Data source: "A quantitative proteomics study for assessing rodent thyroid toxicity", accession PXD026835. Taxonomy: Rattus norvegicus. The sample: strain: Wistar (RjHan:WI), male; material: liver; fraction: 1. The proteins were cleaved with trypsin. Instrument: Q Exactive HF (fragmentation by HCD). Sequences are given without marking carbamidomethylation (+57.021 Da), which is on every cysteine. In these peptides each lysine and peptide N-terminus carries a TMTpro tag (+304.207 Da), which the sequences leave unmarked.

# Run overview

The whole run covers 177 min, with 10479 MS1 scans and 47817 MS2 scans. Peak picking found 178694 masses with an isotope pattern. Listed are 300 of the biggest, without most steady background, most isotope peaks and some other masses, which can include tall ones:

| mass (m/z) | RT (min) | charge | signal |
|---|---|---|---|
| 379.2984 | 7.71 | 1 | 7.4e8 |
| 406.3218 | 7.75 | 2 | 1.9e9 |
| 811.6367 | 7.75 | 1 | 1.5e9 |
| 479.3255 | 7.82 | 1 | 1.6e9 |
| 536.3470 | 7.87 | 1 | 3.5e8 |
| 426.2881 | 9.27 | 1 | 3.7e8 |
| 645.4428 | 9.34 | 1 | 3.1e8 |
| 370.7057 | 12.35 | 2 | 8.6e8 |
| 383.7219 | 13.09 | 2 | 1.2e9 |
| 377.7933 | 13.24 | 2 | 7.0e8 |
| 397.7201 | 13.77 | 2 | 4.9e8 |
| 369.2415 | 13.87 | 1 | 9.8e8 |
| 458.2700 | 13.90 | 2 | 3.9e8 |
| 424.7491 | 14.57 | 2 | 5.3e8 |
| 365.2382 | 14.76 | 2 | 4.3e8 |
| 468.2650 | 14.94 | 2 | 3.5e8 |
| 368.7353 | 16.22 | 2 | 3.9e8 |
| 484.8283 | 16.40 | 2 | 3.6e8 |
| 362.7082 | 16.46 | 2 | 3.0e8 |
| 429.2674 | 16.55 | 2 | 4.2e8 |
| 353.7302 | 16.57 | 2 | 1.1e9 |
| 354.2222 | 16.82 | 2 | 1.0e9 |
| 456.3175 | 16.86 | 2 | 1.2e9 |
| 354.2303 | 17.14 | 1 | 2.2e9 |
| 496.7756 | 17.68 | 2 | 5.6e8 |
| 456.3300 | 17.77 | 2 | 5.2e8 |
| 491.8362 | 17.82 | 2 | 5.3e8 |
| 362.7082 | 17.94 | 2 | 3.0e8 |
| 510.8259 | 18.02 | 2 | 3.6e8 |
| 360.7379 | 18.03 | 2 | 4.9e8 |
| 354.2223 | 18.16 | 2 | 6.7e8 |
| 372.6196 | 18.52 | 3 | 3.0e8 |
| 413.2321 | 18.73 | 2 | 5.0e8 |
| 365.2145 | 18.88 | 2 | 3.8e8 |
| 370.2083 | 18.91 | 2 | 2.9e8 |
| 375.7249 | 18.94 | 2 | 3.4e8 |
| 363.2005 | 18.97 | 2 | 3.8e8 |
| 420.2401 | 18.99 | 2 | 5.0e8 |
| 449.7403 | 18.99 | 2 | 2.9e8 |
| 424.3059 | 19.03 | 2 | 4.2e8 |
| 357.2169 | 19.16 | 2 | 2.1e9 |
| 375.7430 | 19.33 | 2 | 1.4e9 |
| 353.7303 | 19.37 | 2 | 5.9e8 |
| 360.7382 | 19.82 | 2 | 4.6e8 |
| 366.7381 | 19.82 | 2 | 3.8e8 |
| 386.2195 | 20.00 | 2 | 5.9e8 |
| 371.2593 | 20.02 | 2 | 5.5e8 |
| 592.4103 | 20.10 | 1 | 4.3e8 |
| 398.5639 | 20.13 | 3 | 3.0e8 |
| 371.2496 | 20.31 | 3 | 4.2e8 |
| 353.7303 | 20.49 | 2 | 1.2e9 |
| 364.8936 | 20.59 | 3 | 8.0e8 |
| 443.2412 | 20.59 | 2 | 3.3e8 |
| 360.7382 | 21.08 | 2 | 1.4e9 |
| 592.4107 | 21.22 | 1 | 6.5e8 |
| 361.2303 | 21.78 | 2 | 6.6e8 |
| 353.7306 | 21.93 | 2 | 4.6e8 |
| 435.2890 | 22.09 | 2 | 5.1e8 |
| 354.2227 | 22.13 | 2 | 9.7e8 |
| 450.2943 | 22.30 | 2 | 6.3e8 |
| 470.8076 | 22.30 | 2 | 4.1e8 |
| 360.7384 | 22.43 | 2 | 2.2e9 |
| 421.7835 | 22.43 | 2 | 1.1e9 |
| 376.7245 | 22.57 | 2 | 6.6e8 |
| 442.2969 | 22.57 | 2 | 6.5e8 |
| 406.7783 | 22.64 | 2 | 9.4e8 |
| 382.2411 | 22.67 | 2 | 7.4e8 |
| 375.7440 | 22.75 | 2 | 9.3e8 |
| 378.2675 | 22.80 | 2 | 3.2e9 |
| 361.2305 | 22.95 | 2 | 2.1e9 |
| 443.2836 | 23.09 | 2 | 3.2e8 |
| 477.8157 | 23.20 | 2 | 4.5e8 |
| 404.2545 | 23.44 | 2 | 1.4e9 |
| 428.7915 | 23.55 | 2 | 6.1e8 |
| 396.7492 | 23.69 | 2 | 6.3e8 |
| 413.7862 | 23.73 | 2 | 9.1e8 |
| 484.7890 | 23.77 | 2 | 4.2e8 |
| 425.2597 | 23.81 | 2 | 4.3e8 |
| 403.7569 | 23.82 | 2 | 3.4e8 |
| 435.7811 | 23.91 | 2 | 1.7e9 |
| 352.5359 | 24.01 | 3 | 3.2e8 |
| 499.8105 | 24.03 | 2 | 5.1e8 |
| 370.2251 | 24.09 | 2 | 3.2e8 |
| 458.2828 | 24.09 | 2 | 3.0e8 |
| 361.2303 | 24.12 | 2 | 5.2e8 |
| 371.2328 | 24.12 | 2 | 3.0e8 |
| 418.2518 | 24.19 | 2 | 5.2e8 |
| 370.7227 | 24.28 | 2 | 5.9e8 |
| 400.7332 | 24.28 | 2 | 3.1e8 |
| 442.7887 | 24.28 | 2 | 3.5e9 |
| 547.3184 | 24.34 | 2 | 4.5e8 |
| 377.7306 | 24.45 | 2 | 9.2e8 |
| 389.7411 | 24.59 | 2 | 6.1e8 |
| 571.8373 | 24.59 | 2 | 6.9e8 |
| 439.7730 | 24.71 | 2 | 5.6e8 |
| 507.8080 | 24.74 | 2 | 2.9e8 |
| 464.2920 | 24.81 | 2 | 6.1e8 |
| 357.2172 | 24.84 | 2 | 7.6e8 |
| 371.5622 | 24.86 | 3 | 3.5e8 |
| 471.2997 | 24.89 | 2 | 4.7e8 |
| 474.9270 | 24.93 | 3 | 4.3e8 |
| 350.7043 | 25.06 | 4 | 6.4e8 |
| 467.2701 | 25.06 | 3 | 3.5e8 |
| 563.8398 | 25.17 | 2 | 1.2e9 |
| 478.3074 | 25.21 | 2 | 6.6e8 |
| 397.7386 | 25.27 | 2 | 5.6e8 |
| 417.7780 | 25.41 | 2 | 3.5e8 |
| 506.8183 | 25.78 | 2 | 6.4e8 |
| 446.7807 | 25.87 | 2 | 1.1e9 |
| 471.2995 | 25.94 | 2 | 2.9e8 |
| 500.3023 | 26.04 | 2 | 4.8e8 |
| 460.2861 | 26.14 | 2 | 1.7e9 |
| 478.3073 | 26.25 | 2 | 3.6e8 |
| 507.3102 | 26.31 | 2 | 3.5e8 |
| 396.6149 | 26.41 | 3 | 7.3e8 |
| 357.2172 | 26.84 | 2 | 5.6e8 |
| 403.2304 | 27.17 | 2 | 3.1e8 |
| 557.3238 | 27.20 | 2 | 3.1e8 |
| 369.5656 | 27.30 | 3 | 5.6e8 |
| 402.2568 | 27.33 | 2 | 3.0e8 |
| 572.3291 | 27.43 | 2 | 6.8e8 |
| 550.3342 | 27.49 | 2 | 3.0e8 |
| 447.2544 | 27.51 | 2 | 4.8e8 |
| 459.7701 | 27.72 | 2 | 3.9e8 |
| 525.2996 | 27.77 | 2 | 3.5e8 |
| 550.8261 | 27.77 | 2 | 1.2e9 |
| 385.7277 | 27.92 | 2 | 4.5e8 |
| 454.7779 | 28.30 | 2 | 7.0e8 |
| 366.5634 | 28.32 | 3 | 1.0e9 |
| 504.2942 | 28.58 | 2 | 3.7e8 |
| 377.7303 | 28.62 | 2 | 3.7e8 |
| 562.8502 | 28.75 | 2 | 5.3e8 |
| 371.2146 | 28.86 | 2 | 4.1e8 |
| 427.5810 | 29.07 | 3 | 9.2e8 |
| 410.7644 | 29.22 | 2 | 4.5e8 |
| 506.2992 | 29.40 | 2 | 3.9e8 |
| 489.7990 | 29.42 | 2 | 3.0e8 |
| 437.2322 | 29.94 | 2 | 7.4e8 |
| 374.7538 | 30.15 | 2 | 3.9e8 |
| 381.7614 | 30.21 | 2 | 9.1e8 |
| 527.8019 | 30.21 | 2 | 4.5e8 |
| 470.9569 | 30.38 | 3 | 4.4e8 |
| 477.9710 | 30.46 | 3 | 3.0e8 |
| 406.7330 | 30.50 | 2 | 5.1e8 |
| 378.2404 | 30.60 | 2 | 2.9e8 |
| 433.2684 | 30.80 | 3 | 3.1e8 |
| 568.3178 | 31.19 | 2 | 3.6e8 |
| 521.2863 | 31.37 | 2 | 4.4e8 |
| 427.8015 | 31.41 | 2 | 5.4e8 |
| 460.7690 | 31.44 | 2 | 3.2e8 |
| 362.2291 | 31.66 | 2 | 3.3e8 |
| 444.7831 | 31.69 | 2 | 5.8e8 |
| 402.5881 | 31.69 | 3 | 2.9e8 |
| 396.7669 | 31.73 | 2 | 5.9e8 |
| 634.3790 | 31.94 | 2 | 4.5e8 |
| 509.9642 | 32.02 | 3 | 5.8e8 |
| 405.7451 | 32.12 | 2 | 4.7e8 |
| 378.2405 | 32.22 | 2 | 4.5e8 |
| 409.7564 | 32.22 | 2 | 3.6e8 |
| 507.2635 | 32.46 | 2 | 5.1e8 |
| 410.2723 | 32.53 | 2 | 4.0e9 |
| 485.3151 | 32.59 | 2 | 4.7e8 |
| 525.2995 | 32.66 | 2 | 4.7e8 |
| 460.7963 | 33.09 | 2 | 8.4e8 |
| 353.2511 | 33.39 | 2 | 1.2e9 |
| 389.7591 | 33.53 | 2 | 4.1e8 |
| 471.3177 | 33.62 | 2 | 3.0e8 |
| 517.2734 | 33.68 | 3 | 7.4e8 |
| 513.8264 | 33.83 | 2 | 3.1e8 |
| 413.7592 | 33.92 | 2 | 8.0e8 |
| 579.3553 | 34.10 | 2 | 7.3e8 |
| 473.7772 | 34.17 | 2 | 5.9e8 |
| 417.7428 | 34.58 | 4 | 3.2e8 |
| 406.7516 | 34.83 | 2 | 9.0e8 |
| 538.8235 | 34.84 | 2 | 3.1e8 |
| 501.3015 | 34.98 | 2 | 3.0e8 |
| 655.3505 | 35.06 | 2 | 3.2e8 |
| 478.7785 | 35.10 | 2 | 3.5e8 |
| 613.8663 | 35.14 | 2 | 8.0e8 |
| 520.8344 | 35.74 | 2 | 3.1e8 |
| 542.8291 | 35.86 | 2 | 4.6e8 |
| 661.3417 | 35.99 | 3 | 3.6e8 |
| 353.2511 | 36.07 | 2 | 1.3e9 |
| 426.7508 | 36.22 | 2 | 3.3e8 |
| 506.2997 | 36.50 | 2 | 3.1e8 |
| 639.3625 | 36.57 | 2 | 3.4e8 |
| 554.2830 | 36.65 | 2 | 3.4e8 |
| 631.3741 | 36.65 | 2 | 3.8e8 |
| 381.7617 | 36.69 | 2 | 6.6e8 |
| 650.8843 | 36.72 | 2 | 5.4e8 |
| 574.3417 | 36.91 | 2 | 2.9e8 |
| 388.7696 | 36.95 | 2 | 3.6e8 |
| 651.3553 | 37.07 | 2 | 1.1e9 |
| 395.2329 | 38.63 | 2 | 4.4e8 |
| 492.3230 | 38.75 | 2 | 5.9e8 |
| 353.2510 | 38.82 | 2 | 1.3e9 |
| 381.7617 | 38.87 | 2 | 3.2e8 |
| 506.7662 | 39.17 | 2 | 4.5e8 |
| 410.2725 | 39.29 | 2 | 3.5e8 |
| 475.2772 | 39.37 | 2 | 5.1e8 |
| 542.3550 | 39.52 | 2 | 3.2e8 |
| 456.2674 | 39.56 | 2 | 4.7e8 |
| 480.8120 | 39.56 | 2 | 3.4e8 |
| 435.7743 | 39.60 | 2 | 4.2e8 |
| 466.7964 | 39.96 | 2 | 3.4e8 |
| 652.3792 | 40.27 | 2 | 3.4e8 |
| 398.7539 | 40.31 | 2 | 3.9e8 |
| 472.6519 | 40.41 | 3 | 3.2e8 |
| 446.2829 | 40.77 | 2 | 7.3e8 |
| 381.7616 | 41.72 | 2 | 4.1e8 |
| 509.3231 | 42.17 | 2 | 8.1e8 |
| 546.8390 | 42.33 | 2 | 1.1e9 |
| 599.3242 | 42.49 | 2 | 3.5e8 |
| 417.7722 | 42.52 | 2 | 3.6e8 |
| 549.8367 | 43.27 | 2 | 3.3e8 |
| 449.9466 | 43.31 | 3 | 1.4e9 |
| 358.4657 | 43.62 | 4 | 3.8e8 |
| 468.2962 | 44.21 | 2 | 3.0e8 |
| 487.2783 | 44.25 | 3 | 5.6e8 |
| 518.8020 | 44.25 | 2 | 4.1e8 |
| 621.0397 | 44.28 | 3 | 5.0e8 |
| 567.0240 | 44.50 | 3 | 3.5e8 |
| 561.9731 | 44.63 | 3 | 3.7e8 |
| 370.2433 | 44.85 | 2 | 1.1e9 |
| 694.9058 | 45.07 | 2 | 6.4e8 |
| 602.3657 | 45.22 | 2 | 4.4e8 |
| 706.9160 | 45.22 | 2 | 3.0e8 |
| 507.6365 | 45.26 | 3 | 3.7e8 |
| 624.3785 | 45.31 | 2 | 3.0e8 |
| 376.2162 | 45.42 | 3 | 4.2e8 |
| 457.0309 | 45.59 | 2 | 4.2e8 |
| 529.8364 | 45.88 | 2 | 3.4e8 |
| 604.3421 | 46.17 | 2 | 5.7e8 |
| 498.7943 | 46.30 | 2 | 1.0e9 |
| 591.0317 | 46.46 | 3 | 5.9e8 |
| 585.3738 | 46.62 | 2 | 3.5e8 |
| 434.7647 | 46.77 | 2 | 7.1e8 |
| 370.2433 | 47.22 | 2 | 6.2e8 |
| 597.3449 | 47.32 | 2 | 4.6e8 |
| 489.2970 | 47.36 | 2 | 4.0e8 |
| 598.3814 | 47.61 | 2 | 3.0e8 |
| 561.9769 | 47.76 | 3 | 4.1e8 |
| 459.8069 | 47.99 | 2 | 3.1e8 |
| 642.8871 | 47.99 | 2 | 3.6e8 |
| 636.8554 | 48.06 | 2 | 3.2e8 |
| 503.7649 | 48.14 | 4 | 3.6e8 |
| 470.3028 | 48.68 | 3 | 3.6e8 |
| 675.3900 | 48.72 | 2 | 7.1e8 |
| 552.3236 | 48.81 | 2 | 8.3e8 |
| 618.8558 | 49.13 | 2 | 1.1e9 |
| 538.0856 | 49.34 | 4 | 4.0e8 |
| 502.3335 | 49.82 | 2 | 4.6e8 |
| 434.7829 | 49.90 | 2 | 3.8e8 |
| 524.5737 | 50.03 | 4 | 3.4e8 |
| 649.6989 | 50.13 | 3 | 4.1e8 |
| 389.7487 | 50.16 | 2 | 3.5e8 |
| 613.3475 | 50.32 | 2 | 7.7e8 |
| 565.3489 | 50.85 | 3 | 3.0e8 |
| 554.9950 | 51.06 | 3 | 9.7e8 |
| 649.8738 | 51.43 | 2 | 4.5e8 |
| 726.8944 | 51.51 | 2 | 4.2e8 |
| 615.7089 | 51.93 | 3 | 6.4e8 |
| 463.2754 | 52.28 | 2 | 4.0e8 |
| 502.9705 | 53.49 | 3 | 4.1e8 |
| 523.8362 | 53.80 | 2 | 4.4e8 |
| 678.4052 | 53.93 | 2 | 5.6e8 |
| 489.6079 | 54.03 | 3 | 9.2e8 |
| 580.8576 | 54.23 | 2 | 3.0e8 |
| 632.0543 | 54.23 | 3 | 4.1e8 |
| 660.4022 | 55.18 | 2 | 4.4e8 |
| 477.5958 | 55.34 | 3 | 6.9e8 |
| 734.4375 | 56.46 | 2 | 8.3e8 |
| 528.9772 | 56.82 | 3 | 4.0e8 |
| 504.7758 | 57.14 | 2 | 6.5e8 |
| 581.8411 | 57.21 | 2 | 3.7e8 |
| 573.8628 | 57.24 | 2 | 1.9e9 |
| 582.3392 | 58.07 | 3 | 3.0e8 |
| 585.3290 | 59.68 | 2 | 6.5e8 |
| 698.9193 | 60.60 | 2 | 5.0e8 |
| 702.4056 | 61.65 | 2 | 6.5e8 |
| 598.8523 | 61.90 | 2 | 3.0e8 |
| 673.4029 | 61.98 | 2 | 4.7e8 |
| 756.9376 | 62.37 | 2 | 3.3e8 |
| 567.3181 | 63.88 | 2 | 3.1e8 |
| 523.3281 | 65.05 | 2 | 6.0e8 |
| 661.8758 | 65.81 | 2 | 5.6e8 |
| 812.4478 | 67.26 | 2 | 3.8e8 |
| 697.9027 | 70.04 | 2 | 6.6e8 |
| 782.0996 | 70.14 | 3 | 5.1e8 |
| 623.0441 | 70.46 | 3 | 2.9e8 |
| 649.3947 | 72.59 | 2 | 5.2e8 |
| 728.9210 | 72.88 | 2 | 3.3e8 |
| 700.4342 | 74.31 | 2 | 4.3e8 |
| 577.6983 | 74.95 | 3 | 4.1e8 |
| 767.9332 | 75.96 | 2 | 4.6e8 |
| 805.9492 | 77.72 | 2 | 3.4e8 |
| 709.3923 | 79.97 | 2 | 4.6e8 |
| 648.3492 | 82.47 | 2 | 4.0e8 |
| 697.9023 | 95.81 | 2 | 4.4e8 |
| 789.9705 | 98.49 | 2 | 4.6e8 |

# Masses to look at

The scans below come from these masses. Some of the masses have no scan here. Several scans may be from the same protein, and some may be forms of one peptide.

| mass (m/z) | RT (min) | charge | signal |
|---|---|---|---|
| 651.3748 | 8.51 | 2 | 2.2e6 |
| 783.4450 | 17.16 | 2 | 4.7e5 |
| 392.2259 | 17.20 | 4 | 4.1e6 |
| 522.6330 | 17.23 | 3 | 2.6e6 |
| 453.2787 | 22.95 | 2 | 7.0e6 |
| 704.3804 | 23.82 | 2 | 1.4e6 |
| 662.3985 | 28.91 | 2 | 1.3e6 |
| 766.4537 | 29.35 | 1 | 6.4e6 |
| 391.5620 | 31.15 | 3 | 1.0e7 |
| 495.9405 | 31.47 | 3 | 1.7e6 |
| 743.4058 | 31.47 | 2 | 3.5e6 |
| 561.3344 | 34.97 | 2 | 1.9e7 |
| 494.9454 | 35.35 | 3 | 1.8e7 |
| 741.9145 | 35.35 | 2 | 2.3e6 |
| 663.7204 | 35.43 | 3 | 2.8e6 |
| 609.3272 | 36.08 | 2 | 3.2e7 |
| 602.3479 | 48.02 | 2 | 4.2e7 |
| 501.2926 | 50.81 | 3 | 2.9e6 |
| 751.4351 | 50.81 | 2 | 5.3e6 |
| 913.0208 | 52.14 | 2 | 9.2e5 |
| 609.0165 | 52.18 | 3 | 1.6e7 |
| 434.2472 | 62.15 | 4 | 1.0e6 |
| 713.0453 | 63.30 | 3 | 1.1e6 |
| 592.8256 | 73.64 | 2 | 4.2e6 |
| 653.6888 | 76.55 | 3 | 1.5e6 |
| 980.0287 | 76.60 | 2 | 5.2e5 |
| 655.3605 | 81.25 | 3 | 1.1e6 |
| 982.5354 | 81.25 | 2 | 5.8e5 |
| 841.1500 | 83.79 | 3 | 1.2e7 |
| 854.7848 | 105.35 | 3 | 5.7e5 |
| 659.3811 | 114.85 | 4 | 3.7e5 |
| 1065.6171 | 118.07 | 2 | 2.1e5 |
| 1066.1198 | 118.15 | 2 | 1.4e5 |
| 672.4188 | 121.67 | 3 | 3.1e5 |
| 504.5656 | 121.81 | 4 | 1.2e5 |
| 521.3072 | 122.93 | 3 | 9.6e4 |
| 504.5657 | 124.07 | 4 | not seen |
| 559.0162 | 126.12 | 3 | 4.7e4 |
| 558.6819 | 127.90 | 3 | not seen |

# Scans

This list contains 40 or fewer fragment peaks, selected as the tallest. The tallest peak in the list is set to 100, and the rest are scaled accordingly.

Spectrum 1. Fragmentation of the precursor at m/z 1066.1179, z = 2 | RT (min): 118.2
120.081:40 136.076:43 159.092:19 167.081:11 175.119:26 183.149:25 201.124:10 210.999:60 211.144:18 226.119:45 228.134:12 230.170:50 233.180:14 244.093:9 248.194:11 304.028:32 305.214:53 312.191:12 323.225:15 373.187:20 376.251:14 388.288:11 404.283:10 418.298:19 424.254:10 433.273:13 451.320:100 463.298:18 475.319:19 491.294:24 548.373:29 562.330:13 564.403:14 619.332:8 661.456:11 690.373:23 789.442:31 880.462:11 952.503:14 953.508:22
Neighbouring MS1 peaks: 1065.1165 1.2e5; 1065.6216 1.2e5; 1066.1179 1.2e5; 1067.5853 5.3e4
Assignments:
451.320  y1
564.403  y2
491.294  b1
562.330  b2
880.462  b6
463.298  a1
120.081  imm F
159.092  imm W
305.214  whole tag
Candidate sequences:
1. WAGGGFLSTVGDLLK with an M+2 precursor (moderate, 70%)

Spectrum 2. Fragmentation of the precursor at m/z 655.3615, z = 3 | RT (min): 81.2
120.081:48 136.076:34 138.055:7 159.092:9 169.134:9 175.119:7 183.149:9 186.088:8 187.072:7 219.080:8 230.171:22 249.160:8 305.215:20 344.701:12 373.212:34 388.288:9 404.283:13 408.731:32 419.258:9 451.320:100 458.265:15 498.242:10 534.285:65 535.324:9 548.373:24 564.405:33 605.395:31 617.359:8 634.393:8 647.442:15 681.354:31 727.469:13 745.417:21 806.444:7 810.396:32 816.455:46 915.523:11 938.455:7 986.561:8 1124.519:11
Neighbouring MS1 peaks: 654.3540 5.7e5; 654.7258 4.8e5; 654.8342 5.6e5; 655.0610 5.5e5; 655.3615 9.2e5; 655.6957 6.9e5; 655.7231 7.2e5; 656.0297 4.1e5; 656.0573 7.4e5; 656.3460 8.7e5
Assignments:
451.320  y1
564.405  y2
727.469  y3
419.258  b1
534.285  b2
681.354  b3
810.396  b4
938.455  b5
1124.519  b7
186.088  internal QG
187.072  internal GE
120.081  imm F
136.076  imm Y
305.215  whole tag
Candidate sequences:
1. NDFEQGELYLK (very strong, 99%)

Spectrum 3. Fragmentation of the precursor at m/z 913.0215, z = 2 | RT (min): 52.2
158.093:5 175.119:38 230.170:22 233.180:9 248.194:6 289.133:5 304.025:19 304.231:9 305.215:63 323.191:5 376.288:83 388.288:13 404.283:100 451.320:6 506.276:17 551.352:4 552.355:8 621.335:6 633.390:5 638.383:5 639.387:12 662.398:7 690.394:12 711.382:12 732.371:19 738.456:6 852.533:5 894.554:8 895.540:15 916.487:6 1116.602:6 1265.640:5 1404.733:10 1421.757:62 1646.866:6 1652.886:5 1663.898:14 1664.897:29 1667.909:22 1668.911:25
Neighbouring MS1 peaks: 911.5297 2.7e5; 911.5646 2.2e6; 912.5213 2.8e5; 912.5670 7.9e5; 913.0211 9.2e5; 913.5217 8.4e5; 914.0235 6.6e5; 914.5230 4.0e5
Assignments:
175.119  y1
506.276  y4
732.371  y6
1421.757  y9
711.382  y9^2+
404.283  b1
158.093  y1-NH3
289.133  y2-NH3
1404.733  y9-NH3
376.288  a1
690.394  internal PCK
916.487  internal PCKPE
305.215  whole tag
Candidate sequences:
1. VPCKPETVMR (strong, 90%)

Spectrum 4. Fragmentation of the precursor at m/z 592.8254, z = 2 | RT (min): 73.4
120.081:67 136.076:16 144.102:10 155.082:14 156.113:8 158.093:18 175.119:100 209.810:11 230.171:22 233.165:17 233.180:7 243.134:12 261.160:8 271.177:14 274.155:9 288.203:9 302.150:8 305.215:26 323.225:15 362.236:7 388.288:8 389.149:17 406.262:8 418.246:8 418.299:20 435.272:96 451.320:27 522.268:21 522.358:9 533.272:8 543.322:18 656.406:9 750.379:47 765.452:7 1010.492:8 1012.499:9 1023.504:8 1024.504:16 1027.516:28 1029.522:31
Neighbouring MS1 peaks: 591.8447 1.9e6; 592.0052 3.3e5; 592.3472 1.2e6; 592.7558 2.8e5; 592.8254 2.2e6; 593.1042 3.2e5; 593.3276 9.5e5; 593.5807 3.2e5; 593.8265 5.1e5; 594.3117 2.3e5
Assignments:
175.119  y1
288.203  y2
435.272  y3
362.236  b1
522.268  b2
750.379  b4
158.093  y1-NH3
271.177  y2-NH3
418.246  y3-NH3
533.272  y4-NH3
233.165  internal FL-CO
261.160  internal FL
389.149  internal CLD
120.081  imm F
305.215  whole tag
Candidate sequences:
1. GCLDFLR (very strong, 99%)

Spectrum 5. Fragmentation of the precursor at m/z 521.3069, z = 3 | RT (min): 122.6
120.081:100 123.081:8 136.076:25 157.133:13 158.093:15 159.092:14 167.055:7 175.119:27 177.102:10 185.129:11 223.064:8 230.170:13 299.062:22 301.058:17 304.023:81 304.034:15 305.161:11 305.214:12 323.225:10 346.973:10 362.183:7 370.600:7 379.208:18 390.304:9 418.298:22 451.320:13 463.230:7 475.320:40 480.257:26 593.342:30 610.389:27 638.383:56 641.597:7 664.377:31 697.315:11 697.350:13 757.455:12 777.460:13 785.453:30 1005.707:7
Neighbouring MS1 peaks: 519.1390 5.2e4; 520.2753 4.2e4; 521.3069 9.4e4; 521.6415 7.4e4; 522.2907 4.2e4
Assignments:
175.119  y1
379.208  y3
480.257  y4
593.342  y5
664.377  y6
777.460  y7
418.298  b1
475.320  b2
638.383  b3
785.453  b4
158.093  y1-NH3
305.161  y2-NH3
362.183  y3-NH3
463.230  y4-NH3
390.304  a1
610.389  a3
757.455  a4
157.133  internal LA-CO
185.129  internal LA
120.081  imm F
136.076  imm Y
305.214  whole tag
Candidate sequences:
1. LGYFLALTGFR (very strong, 99%)

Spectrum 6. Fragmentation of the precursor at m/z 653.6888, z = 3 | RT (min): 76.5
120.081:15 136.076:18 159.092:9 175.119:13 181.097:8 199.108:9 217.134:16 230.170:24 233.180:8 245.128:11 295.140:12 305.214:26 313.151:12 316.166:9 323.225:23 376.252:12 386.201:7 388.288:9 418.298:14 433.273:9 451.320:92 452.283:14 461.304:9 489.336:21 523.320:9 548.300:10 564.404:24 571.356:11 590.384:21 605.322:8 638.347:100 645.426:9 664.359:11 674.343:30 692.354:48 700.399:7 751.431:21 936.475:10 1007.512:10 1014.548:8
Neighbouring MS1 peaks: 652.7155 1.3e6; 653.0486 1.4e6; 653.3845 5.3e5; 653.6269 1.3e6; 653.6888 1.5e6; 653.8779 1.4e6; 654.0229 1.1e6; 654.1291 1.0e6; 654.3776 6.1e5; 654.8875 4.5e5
Assignments:
451.320  y1
564.404  y2
433.273  b1
548.300  b2
605.322  b3
692.354  b4
936.475  b6
1007.512  b7
674.343  b4-H2O
664.359  a4
316.166  internal PFA
120.081  imm F
305.214  whole tag
Candidate sequences:
1. QDGSPFAMEQIK (very strong, 99%)

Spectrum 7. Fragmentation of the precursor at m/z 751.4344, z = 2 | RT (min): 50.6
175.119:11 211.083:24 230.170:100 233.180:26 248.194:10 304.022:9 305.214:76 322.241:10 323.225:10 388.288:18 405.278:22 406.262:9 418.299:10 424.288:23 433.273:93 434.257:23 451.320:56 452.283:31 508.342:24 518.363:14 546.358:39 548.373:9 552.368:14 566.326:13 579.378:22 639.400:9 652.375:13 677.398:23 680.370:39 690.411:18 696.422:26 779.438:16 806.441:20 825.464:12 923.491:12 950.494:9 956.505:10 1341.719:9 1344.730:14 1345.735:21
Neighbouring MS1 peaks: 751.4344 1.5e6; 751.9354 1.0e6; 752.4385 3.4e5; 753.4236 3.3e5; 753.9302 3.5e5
Assignments:
451.320  y1
552.368  y2
639.400  y3
696.422  y4
825.464  y5
956.505  y6
433.273  b1
546.358  b2
677.398  b3
806.441  b4
950.494  b6
405.278  a1
518.363  a2
305.214  whole tag
Candidate sequences:
1. QLMEGSTK (very strong, 99%)

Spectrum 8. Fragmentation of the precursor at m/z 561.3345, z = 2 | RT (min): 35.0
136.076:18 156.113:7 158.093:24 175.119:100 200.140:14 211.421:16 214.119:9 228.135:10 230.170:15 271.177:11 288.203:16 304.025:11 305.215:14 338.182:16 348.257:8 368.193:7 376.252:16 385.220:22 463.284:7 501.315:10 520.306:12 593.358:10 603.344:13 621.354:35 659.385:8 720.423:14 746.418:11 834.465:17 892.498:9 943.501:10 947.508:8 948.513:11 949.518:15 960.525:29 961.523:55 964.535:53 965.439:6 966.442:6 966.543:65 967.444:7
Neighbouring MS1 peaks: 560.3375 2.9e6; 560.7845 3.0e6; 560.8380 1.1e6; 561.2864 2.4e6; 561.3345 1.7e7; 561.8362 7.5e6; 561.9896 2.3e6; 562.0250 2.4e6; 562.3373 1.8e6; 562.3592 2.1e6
Assignments:
175.119  y1
288.203  y2
501.315  y4
659.385  y6
746.418  y7
376.252  b1
463.284  b2
520.306  b3
621.354  b4
720.423  b5
834.465  b6
158.093  y1-NH3
271.177  y2-NH3
385.220  y3-NH3
603.344  b4-H2O
348.257  a1
593.358  a4
200.140  internal NI-CO
214.119  internal VN
228.135  internal NI
305.215  whole tag
Candidate sequences:
1. ASGTVNIR (very strong, 99%)

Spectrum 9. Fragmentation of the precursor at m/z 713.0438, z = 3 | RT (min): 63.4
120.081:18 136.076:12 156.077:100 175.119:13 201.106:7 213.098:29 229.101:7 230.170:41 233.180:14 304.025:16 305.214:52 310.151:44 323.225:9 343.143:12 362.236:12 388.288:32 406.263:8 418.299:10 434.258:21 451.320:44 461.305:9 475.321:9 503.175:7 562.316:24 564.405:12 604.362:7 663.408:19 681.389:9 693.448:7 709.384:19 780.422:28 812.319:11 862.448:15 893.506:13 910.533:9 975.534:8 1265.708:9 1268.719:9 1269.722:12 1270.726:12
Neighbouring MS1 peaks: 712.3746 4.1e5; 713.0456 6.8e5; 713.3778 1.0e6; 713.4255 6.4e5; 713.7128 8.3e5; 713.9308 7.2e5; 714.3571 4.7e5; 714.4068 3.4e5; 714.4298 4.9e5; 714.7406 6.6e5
Assignments:
156.077  y1
213.098  y2
310.151  y3
812.319  y7
434.258  b1
562.316  b2
709.384  b3
780.422  b4
893.506  b5
663.408  b6^2+
406.263  a1
681.389  a3
201.106  internal PM-CO
229.101  internal PM
343.143  internal PMN
503.175  internal PMNC
120.081  imm F
305.214  whole tag
Candidate sequences:
1. EQFALKPMNCPGH (very strong, 99%)

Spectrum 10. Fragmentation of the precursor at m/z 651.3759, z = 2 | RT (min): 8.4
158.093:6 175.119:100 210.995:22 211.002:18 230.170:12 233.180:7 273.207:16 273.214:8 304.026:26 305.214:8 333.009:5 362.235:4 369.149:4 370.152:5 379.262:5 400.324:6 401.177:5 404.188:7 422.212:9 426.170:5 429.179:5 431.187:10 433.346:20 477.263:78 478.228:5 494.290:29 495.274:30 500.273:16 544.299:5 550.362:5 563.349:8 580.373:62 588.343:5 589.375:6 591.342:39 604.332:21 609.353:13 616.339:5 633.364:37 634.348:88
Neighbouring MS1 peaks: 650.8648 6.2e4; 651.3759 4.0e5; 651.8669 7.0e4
Assignments: -
Candidate sequences: no peptide assigned

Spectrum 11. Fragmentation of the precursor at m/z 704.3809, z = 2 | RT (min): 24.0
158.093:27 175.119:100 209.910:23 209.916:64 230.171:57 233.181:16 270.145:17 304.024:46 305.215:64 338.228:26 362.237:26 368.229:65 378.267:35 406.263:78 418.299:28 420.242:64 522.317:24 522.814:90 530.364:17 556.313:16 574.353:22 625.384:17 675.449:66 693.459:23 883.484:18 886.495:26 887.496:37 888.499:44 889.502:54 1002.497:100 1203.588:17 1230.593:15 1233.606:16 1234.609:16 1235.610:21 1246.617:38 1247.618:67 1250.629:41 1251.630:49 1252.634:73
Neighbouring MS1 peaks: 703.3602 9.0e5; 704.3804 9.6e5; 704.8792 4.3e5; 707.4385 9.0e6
Assignments:
175.119  y1
1002.497  y11
406.263  b1
574.353  b3
158.093  y1-NH3
378.267  a1
270.145  internal PAT
305.215  whole tag
Candidate sequences:
1. TPATQSAGSAGR (strong, 90%)

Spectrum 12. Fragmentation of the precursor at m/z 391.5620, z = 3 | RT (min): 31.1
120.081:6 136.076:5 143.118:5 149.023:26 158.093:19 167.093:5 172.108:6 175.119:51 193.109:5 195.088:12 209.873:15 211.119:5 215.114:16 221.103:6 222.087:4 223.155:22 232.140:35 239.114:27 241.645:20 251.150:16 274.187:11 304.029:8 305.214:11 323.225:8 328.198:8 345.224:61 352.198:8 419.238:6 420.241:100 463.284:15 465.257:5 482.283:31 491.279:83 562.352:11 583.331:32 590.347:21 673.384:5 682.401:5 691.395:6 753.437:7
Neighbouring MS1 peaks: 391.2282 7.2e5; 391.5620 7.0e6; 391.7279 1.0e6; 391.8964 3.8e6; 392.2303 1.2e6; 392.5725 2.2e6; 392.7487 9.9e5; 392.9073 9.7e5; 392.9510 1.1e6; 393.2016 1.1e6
Assignments:
175.119  y1
232.140  y2
345.224  y3
482.283  y4
241.645  y4^2+
583.331  y5
682.401  y6
753.437  y7
420.241  b1
491.279  b2
590.347  b3
691.395  b4
158.093  y1-NH3
215.114  y2-NH3
328.198  y3-NH3
465.257  y4-NH3
673.384  b4-H2O
463.284  a2
562.352  a3
211.119  internal TH-CO
221.103  internal TH-H2O
223.155  internal HI-CO
239.114  internal TH
251.150  internal HI
352.198  internal THI
305.214  whole tag
Candidate sequences:
1. DAVTHIGR (very strong, 99%)

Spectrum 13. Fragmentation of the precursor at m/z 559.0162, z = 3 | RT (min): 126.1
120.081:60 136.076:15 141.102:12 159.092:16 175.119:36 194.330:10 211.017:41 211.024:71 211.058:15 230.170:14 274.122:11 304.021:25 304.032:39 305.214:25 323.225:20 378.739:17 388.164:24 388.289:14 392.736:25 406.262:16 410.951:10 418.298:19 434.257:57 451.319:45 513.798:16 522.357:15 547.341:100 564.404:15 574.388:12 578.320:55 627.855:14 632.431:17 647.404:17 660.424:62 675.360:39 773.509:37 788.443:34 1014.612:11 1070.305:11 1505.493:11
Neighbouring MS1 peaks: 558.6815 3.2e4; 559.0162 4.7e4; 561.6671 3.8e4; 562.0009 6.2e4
Assignments:
175.119  y1
675.360  y5
788.443  y6
1014.612  y8
434.257  b1
547.341  b2
660.424  b3
773.509  b4
406.262  a1
632.431  a3
388.164  internal LCN
305.214  whole tag
Candidate sequences:
1. ELILILCNLIR with an M+1 precursor (very strong, 99%)

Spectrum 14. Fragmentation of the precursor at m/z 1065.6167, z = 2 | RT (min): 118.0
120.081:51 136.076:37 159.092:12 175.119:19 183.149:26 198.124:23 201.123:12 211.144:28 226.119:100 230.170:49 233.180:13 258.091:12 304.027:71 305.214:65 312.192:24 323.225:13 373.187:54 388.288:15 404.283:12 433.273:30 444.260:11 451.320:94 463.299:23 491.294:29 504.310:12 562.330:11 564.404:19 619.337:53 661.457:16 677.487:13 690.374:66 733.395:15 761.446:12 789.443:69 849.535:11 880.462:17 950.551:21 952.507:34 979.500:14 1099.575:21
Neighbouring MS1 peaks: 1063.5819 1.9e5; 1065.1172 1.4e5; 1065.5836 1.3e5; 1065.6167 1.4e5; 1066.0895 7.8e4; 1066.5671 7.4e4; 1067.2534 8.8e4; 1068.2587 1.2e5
Assignments:
451.320  y1
564.404  y2
677.487  y3
849.535  y5
491.294  b1
562.330  b2
733.395  b5
880.462  b6
463.299  a1
120.081  imm F
159.092  imm W
305.214  whole tag
Candidate sequences:
1. WAGGGFLSTVGDLLK with an M+1 precursor (very strong, 99%)

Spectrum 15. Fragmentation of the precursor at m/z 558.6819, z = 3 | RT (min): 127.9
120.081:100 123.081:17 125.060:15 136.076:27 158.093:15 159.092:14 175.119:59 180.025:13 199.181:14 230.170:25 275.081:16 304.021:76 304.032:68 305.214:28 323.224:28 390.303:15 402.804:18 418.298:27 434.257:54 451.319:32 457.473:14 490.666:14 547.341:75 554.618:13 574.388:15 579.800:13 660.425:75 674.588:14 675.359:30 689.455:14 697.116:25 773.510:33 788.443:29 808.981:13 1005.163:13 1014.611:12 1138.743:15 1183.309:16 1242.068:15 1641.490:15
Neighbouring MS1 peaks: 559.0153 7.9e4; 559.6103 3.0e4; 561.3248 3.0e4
Assignments:
175.119  y1
675.359  y5
788.443  y6
1014.611  y8
434.257  b1
547.341  b2
660.425  b3
773.510  b4
158.093  y1-NH3
305.214  whole tag
Candidate sequences:
1. ELILILCNLIR (strong, 95%)

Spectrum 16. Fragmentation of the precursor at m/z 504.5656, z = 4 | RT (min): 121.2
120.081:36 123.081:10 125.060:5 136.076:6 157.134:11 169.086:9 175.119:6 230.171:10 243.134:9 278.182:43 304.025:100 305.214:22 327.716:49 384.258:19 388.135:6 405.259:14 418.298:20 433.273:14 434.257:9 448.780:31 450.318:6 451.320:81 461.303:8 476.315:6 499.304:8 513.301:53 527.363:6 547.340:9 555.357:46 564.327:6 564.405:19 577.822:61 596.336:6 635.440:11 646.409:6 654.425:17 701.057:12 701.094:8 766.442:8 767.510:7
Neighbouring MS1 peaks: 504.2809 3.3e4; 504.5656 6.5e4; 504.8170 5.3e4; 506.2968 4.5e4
Assignments:
451.320  y1
564.405  y2
635.440  y3
418.298  b1
555.357  b2
278.182  b2^2+
654.425  b3
327.716  b3^2+
767.510  b4
384.258  b4^2+
448.780  b5^2+
513.301  b6^2+
577.822  b7^2+
527.363  a2
243.134  internal LE
388.135  internal EEE
305.214  whole tag
Candidate sequences:
1. LHVLEEELLALK (very strong, 99%)

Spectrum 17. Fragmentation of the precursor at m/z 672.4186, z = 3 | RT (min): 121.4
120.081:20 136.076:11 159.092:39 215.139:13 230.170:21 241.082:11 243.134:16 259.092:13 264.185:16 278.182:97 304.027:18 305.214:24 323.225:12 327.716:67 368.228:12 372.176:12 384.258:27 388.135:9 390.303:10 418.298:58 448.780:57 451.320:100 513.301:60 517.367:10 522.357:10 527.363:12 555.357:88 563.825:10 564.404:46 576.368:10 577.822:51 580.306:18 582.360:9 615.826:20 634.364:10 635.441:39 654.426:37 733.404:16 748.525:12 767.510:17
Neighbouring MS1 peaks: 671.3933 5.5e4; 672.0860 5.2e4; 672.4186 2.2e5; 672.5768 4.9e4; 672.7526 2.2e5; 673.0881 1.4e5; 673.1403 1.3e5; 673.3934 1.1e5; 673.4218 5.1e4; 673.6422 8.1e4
The same neutral mass as scan 16, at another charge and at about the same time. The peaks in common include that scan's b4, b4^2+, b5^2+, b6^2+, b7^2+, y1, y2 and y3.
Assignments:
451.320  y1
564.404  y2
635.441  y3
748.525  y4
418.298  b1
555.357  b2
278.182  b2^2+
654.426  b3
327.716  b3^2+
767.510  b4
384.258  b4^2+
448.780  b5^2+
513.301  b6^2+
577.822  b7^2+
634.364  b8^2+
390.303  a1
527.363  a2
215.139  internal LE-CO
241.082  internal EE-H2O
243.134  internal LE
259.092  internal EE
372.176  internal LEE
388.135  internal EEE
305.214  whole tag
Candidate sequences:
1. LHVLEEELLALK (very strong, 99%)

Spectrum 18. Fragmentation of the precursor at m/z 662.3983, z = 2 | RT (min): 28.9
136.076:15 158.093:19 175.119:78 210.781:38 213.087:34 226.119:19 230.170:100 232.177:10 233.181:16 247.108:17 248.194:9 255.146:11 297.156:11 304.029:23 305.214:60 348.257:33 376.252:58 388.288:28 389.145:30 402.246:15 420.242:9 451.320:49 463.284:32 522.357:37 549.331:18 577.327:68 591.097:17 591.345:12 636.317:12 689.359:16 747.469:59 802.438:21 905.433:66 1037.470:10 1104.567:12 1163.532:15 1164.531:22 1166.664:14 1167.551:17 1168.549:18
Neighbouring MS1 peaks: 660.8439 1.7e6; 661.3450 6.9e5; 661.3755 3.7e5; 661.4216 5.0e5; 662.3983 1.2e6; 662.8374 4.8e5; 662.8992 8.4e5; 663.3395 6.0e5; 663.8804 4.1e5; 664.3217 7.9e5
Assignments:
451.320  y1
522.357  y2
747.469  y4
376.252  b1
463.284  b2
577.327  b3
802.438  b5
348.257  a1
549.331  a3
297.156  internal PQA
305.214  whole tag
Candidate sequences:
1. ASNPQAK (strong, 95%)

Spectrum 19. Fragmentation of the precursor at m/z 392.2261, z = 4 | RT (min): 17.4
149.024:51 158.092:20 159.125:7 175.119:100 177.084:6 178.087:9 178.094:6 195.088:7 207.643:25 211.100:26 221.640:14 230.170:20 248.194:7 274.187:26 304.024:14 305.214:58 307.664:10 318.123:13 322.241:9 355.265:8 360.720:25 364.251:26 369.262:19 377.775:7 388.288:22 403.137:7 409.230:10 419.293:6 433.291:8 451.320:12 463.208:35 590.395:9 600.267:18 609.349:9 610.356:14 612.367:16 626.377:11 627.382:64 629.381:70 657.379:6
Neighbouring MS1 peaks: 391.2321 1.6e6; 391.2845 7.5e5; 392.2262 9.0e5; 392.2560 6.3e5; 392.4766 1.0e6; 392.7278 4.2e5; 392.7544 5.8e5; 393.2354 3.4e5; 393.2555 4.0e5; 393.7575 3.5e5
Assignments:
175.119  y1
463.208  y4
600.267  y5
369.262  b1^2+
433.291  b2^2+
158.092  y1-NH3
318.123  y2-NH3
305.214  whole tag
Candidate sequences:
1. KQTHGACR (very strong, 99%)

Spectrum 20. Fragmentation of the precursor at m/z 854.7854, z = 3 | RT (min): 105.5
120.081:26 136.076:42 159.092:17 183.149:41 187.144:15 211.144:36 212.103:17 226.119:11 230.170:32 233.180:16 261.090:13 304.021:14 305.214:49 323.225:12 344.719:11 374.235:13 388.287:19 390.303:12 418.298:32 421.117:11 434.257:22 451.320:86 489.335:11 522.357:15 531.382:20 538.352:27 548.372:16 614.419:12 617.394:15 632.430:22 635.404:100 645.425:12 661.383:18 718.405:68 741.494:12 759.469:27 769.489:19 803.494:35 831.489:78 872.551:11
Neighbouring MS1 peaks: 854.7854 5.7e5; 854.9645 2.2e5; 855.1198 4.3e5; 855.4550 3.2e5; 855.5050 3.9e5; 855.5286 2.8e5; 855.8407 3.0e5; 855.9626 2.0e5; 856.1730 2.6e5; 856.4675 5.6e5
Assignments:
451.320  y1
538.352  y2
635.404  y3
434.257  b1
661.383  b3
718.405  b4
831.489  b5
617.394  y3-H2O
803.494  a5
183.149  internal LP-CO
211.144  internal LP
261.090  internal ME
120.081  imm F
136.076  imm Y
305.214  whole tag
Candidate sequences:
1. ELNGLPIMESNYFDPSK (strong, 90%)

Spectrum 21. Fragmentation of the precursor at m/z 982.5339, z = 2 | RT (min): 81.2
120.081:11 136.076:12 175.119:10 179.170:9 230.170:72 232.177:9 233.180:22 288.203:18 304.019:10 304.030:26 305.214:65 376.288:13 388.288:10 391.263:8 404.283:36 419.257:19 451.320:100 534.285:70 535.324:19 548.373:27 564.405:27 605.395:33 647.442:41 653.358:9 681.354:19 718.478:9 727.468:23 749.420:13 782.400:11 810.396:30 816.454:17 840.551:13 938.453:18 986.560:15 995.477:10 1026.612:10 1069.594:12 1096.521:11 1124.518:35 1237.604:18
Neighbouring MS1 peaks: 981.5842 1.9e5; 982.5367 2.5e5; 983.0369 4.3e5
Same neutral mass as scan 2, at another charge and at about the same time. Shared peaks include that scan's b2, b3, b4, b5, b7, y1, y2 and y3.
Assignments:
451.320  y1
564.405  y2
727.468  y3
840.551  y4
1026.612  y6
419.257  b1
534.285  b2
681.354  b3
810.396  b4
938.453  b5
995.477  b6
1124.518  b7
1237.604  b8
391.263  a1
653.358  a3
782.400  a4
1096.521  a7
120.081  imm F
136.076  imm Y
305.214  whole tag
Candidate sequences:
1. NDFEQGELYLK (very strong, 99%)

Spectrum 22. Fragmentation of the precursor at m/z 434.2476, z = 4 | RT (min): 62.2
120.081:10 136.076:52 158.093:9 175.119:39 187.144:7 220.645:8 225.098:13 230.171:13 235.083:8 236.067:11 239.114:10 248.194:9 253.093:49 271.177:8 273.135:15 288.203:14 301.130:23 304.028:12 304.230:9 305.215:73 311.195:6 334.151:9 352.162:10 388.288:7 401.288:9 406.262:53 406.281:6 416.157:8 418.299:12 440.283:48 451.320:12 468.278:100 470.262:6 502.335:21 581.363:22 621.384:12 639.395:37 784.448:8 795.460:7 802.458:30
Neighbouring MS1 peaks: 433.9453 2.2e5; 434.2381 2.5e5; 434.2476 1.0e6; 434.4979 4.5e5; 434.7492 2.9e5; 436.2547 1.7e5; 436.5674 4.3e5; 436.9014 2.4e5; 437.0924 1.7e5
Assignments:
175.119  y1
288.203  y2
401.288  y3
502.335  y4
639.395  y5
802.458  y6
470.262  y7^2+
468.278  b1
581.363  b2
795.460  b4
158.093  y1-NH3
271.177  y2-NH3
621.384  y5-H2O
311.195  y5-H2O^2+
784.448  y6-H2O
440.283  a1
225.098  internal DH-CO
239.114  internal HT
253.093  internal DH
273.135  internal HY-CO
301.130  internal HY
352.162  internal VDH
416.157  internal DHY
136.076  imm Y
305.215  whole tag
Candidate sequences:
1. YLVDHYHTLLR (very strong, 99%)

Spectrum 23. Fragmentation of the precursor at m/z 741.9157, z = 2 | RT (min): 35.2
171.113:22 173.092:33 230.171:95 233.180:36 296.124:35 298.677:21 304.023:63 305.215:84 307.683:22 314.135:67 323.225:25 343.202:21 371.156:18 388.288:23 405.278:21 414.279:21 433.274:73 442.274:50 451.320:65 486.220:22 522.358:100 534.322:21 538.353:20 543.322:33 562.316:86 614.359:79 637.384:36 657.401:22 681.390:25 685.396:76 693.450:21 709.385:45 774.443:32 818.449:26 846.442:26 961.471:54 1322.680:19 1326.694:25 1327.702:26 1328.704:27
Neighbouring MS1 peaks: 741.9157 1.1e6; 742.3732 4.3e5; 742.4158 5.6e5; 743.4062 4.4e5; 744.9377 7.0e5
Assignments:
451.320  y1
522.358  y2
637.384  y3
774.443  y4
433.274  b1
562.316  b2
709.385  b3
846.442  b4
961.471  b5
405.278  a1
534.322  a2
681.390  a3
818.449  a4
305.215  whole tag
Candidate sequences:
1. QEFHDAK (very strong, 99%)

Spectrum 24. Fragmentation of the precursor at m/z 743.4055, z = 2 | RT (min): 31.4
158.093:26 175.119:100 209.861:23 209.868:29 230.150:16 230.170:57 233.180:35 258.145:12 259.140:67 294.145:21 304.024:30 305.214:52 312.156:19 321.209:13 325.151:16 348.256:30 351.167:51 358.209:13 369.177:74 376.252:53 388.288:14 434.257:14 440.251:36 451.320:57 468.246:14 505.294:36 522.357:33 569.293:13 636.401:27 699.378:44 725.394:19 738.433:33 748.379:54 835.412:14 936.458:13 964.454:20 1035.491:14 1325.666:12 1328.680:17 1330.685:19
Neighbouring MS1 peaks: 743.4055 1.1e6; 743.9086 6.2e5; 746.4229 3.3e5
Assignments:
451.320  y1
522.357  y2
738.433  y4
376.252  b1
505.294  b2
748.379  b4
835.412  b5
964.454  b6
1035.491  b7
348.256  a1
936.458  a6
305.214  whole tag
Candidate sequences:
1. AEQDSEAK (very strong, 99%)

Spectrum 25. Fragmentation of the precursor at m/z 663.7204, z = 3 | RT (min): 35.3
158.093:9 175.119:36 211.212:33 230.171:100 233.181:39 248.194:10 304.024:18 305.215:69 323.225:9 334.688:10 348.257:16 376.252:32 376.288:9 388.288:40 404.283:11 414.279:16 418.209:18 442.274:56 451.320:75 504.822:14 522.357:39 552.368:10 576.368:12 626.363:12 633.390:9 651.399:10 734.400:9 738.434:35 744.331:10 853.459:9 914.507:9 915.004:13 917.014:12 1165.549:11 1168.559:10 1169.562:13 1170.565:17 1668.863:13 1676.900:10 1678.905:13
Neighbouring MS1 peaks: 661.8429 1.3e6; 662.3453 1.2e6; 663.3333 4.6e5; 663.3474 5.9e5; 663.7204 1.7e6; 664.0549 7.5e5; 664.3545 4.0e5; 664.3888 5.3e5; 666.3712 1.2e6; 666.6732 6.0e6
Relative to scan 24, the neutral mass is about 503.34 Da heavier. The peaks in common include scan 24's b1, y1, y2 and y4.
Assignments:
451.320  y1
522.357  y2
651.399  y3
738.434  y4
853.459  y5
376.252  b1
504.822  b4^2+
626.363  b6^2+
734.400  b8^2+
633.390  y3-H2O
348.257  a1
305.215  whole tag
Candidate sequences:
1. AKAEQDSEAK (very strong, 99%)

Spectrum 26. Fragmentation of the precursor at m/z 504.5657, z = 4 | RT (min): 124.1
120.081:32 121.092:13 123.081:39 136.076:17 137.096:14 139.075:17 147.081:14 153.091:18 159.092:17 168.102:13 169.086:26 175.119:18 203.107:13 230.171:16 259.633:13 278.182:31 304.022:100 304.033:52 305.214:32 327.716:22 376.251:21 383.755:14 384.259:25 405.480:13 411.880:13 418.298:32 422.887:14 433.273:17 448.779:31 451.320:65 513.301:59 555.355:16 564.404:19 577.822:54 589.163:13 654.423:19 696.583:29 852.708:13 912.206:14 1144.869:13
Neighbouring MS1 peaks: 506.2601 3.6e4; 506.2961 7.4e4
The same neutral mass as scan 17, in a different charge state, but 3 min later. The peaks in common include that scan's b3, b3^2+, b4^2+, b5^2+, b6^2+, b7^2+, y1 and y2.
Assignments:
451.320  y1
564.404  y2
418.298  b1
555.355  b2
278.182  b2^2+
654.423  b3
327.716  b3^2+
384.259  b4^2+
448.779  b5^2+
513.301  b6^2+
577.822  b7^2+
305.214  whole tag
Candidate sequences:
1. LHVLEEELLALK (very strong, 99%)

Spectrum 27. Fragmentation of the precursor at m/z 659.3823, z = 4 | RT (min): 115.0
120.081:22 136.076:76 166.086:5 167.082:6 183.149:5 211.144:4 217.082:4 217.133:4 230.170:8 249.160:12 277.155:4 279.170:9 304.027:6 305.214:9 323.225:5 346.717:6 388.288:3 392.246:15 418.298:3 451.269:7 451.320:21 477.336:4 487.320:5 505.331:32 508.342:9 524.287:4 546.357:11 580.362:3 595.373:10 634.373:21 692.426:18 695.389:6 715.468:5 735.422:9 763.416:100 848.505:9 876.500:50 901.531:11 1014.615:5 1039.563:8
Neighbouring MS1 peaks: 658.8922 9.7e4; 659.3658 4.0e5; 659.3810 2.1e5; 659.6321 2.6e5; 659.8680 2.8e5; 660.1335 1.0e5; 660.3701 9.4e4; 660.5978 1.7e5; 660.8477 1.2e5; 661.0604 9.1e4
Assignments:
451.320  y1
508.342  y2
595.373  y3
692.426  y4
346.717  y4^2+
392.246  b1
505.331  b2
715.468  b4
901.531  b6
1014.615  b7
487.320  b2-H2O
477.336  a2
305.214  whole tag
Candidate sequences:
1. SIPLEGLVQSELMQLPSGK (very strong, 99%)

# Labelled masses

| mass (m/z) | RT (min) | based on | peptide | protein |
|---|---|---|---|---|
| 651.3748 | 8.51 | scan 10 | not assigned | - |
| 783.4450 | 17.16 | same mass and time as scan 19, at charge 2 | KQTHGACR | Lactb |
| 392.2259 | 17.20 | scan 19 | KQTHGACR | Lactb |
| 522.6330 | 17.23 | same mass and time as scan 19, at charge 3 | KQTHGACR | Lactb |
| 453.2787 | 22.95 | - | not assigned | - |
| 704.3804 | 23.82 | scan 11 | TPATQSAGSAGR | Cobll1 |
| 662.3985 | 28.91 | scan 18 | ASNPQAK | Cobll1 |
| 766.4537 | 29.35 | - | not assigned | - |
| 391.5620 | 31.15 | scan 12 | DAVTHIGR | Eif4e |
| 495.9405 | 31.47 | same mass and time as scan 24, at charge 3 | AEQDSEAK | Lactb |
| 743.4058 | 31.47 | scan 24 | AEQDSEAK | Lactb |
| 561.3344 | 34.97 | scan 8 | ASGTVNIR | Tars1 |
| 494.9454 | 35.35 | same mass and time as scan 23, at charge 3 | QEFHDAK | Tars1 |
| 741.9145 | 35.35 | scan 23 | QEFHDAK | Tars1 |
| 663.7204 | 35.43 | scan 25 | AKAEQDSEAK | Lactb |
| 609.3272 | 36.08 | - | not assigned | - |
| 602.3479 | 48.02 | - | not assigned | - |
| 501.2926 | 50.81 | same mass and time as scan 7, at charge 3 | QLMEGSTK | Hibch |
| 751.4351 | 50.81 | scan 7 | QLMEGSTK | Hibch |
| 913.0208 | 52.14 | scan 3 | VPCKPETVMR | Lactb |
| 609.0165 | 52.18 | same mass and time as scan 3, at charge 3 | VPCKPETVMR | Lactb |
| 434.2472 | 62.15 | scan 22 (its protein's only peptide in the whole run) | YLVDHYHTLLR | Tmem254 (rests on one peptide) |
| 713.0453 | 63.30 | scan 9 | EQFALKPMNCPGH | Tars1 |
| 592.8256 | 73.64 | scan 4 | GCLDFLR | Tars1 (or a close relative) |
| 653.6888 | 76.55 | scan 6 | QDGSPFAMEQIK | Hibch |
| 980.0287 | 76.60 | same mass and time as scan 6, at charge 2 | QDGSPFAMEQIK | Hibch |
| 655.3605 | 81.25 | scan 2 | NDFEQGELYLK | Lactb |
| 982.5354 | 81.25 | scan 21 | NDFEQGELYLK | Lactb |
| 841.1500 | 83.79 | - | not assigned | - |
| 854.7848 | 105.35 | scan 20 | ELNGLPIMESNYFDPSK | Ndufb11 |
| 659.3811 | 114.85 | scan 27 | SIPLEGLVQSELMQLPSGK | Farsa |
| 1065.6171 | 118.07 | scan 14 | WAGGGFLSTVGDLLK with an M+1 precursor | Lactb |
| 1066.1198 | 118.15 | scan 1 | WAGGGFLSTVGDLLK with an M+2 precursor (uncertain) | Lactb, if the peptide is right |
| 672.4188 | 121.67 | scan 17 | LHVLEEELLALK | Hibch |
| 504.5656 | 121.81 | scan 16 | LHVLEEELLALK | Hibch |
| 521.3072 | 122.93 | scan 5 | LGYFLALTGFR | Hibch |
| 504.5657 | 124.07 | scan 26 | LHVLEEELLALK | Hibch |
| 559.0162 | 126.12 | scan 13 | ELILILCNLIR with an M+1 precursor | Mecr |
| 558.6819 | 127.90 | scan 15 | ELILILCNLIR | Mecr |

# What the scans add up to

- Scans 2, 3, 14, 19, 21, 24 and 25: 6 peptides of Serine beta-lactamase-like protein LACTB, mitochondrial (Lactb, D3ZFJ6). These scans cover residues 150-159, 268-277, 288-298, 398-412 and 473-480 of its 550 residues. Scan 1 may belong here too.
- Scans 4, 8, 9 and 23: 4 peptides of Threonine--tRNA ligase 1, cytoplasmic (Tars1, Q5XHY5). These scans cover residues 376-388, 450-456, 611-617 and 654-661 of its 695 residues. 1 of the peptides could also come from a close relative.
- Scans 5, 6, 7, 16, 17 and 26: 4 peptides of 3-hydroxyisobutyryl-CoA hydrolase, mitochondrial (Hibch, Q5XIE6). These scans cover residues 190-200, 221-232, 285-296 and 312-319 of its 385 residues.
- Scans 11 and 18: 2 peptides of Cordon-bleu WH2 repeat protein-like 1 (Cobll1, A0A8I5ZL13). These scans cover residues 16-27 and 914-920 of its 1297 residues.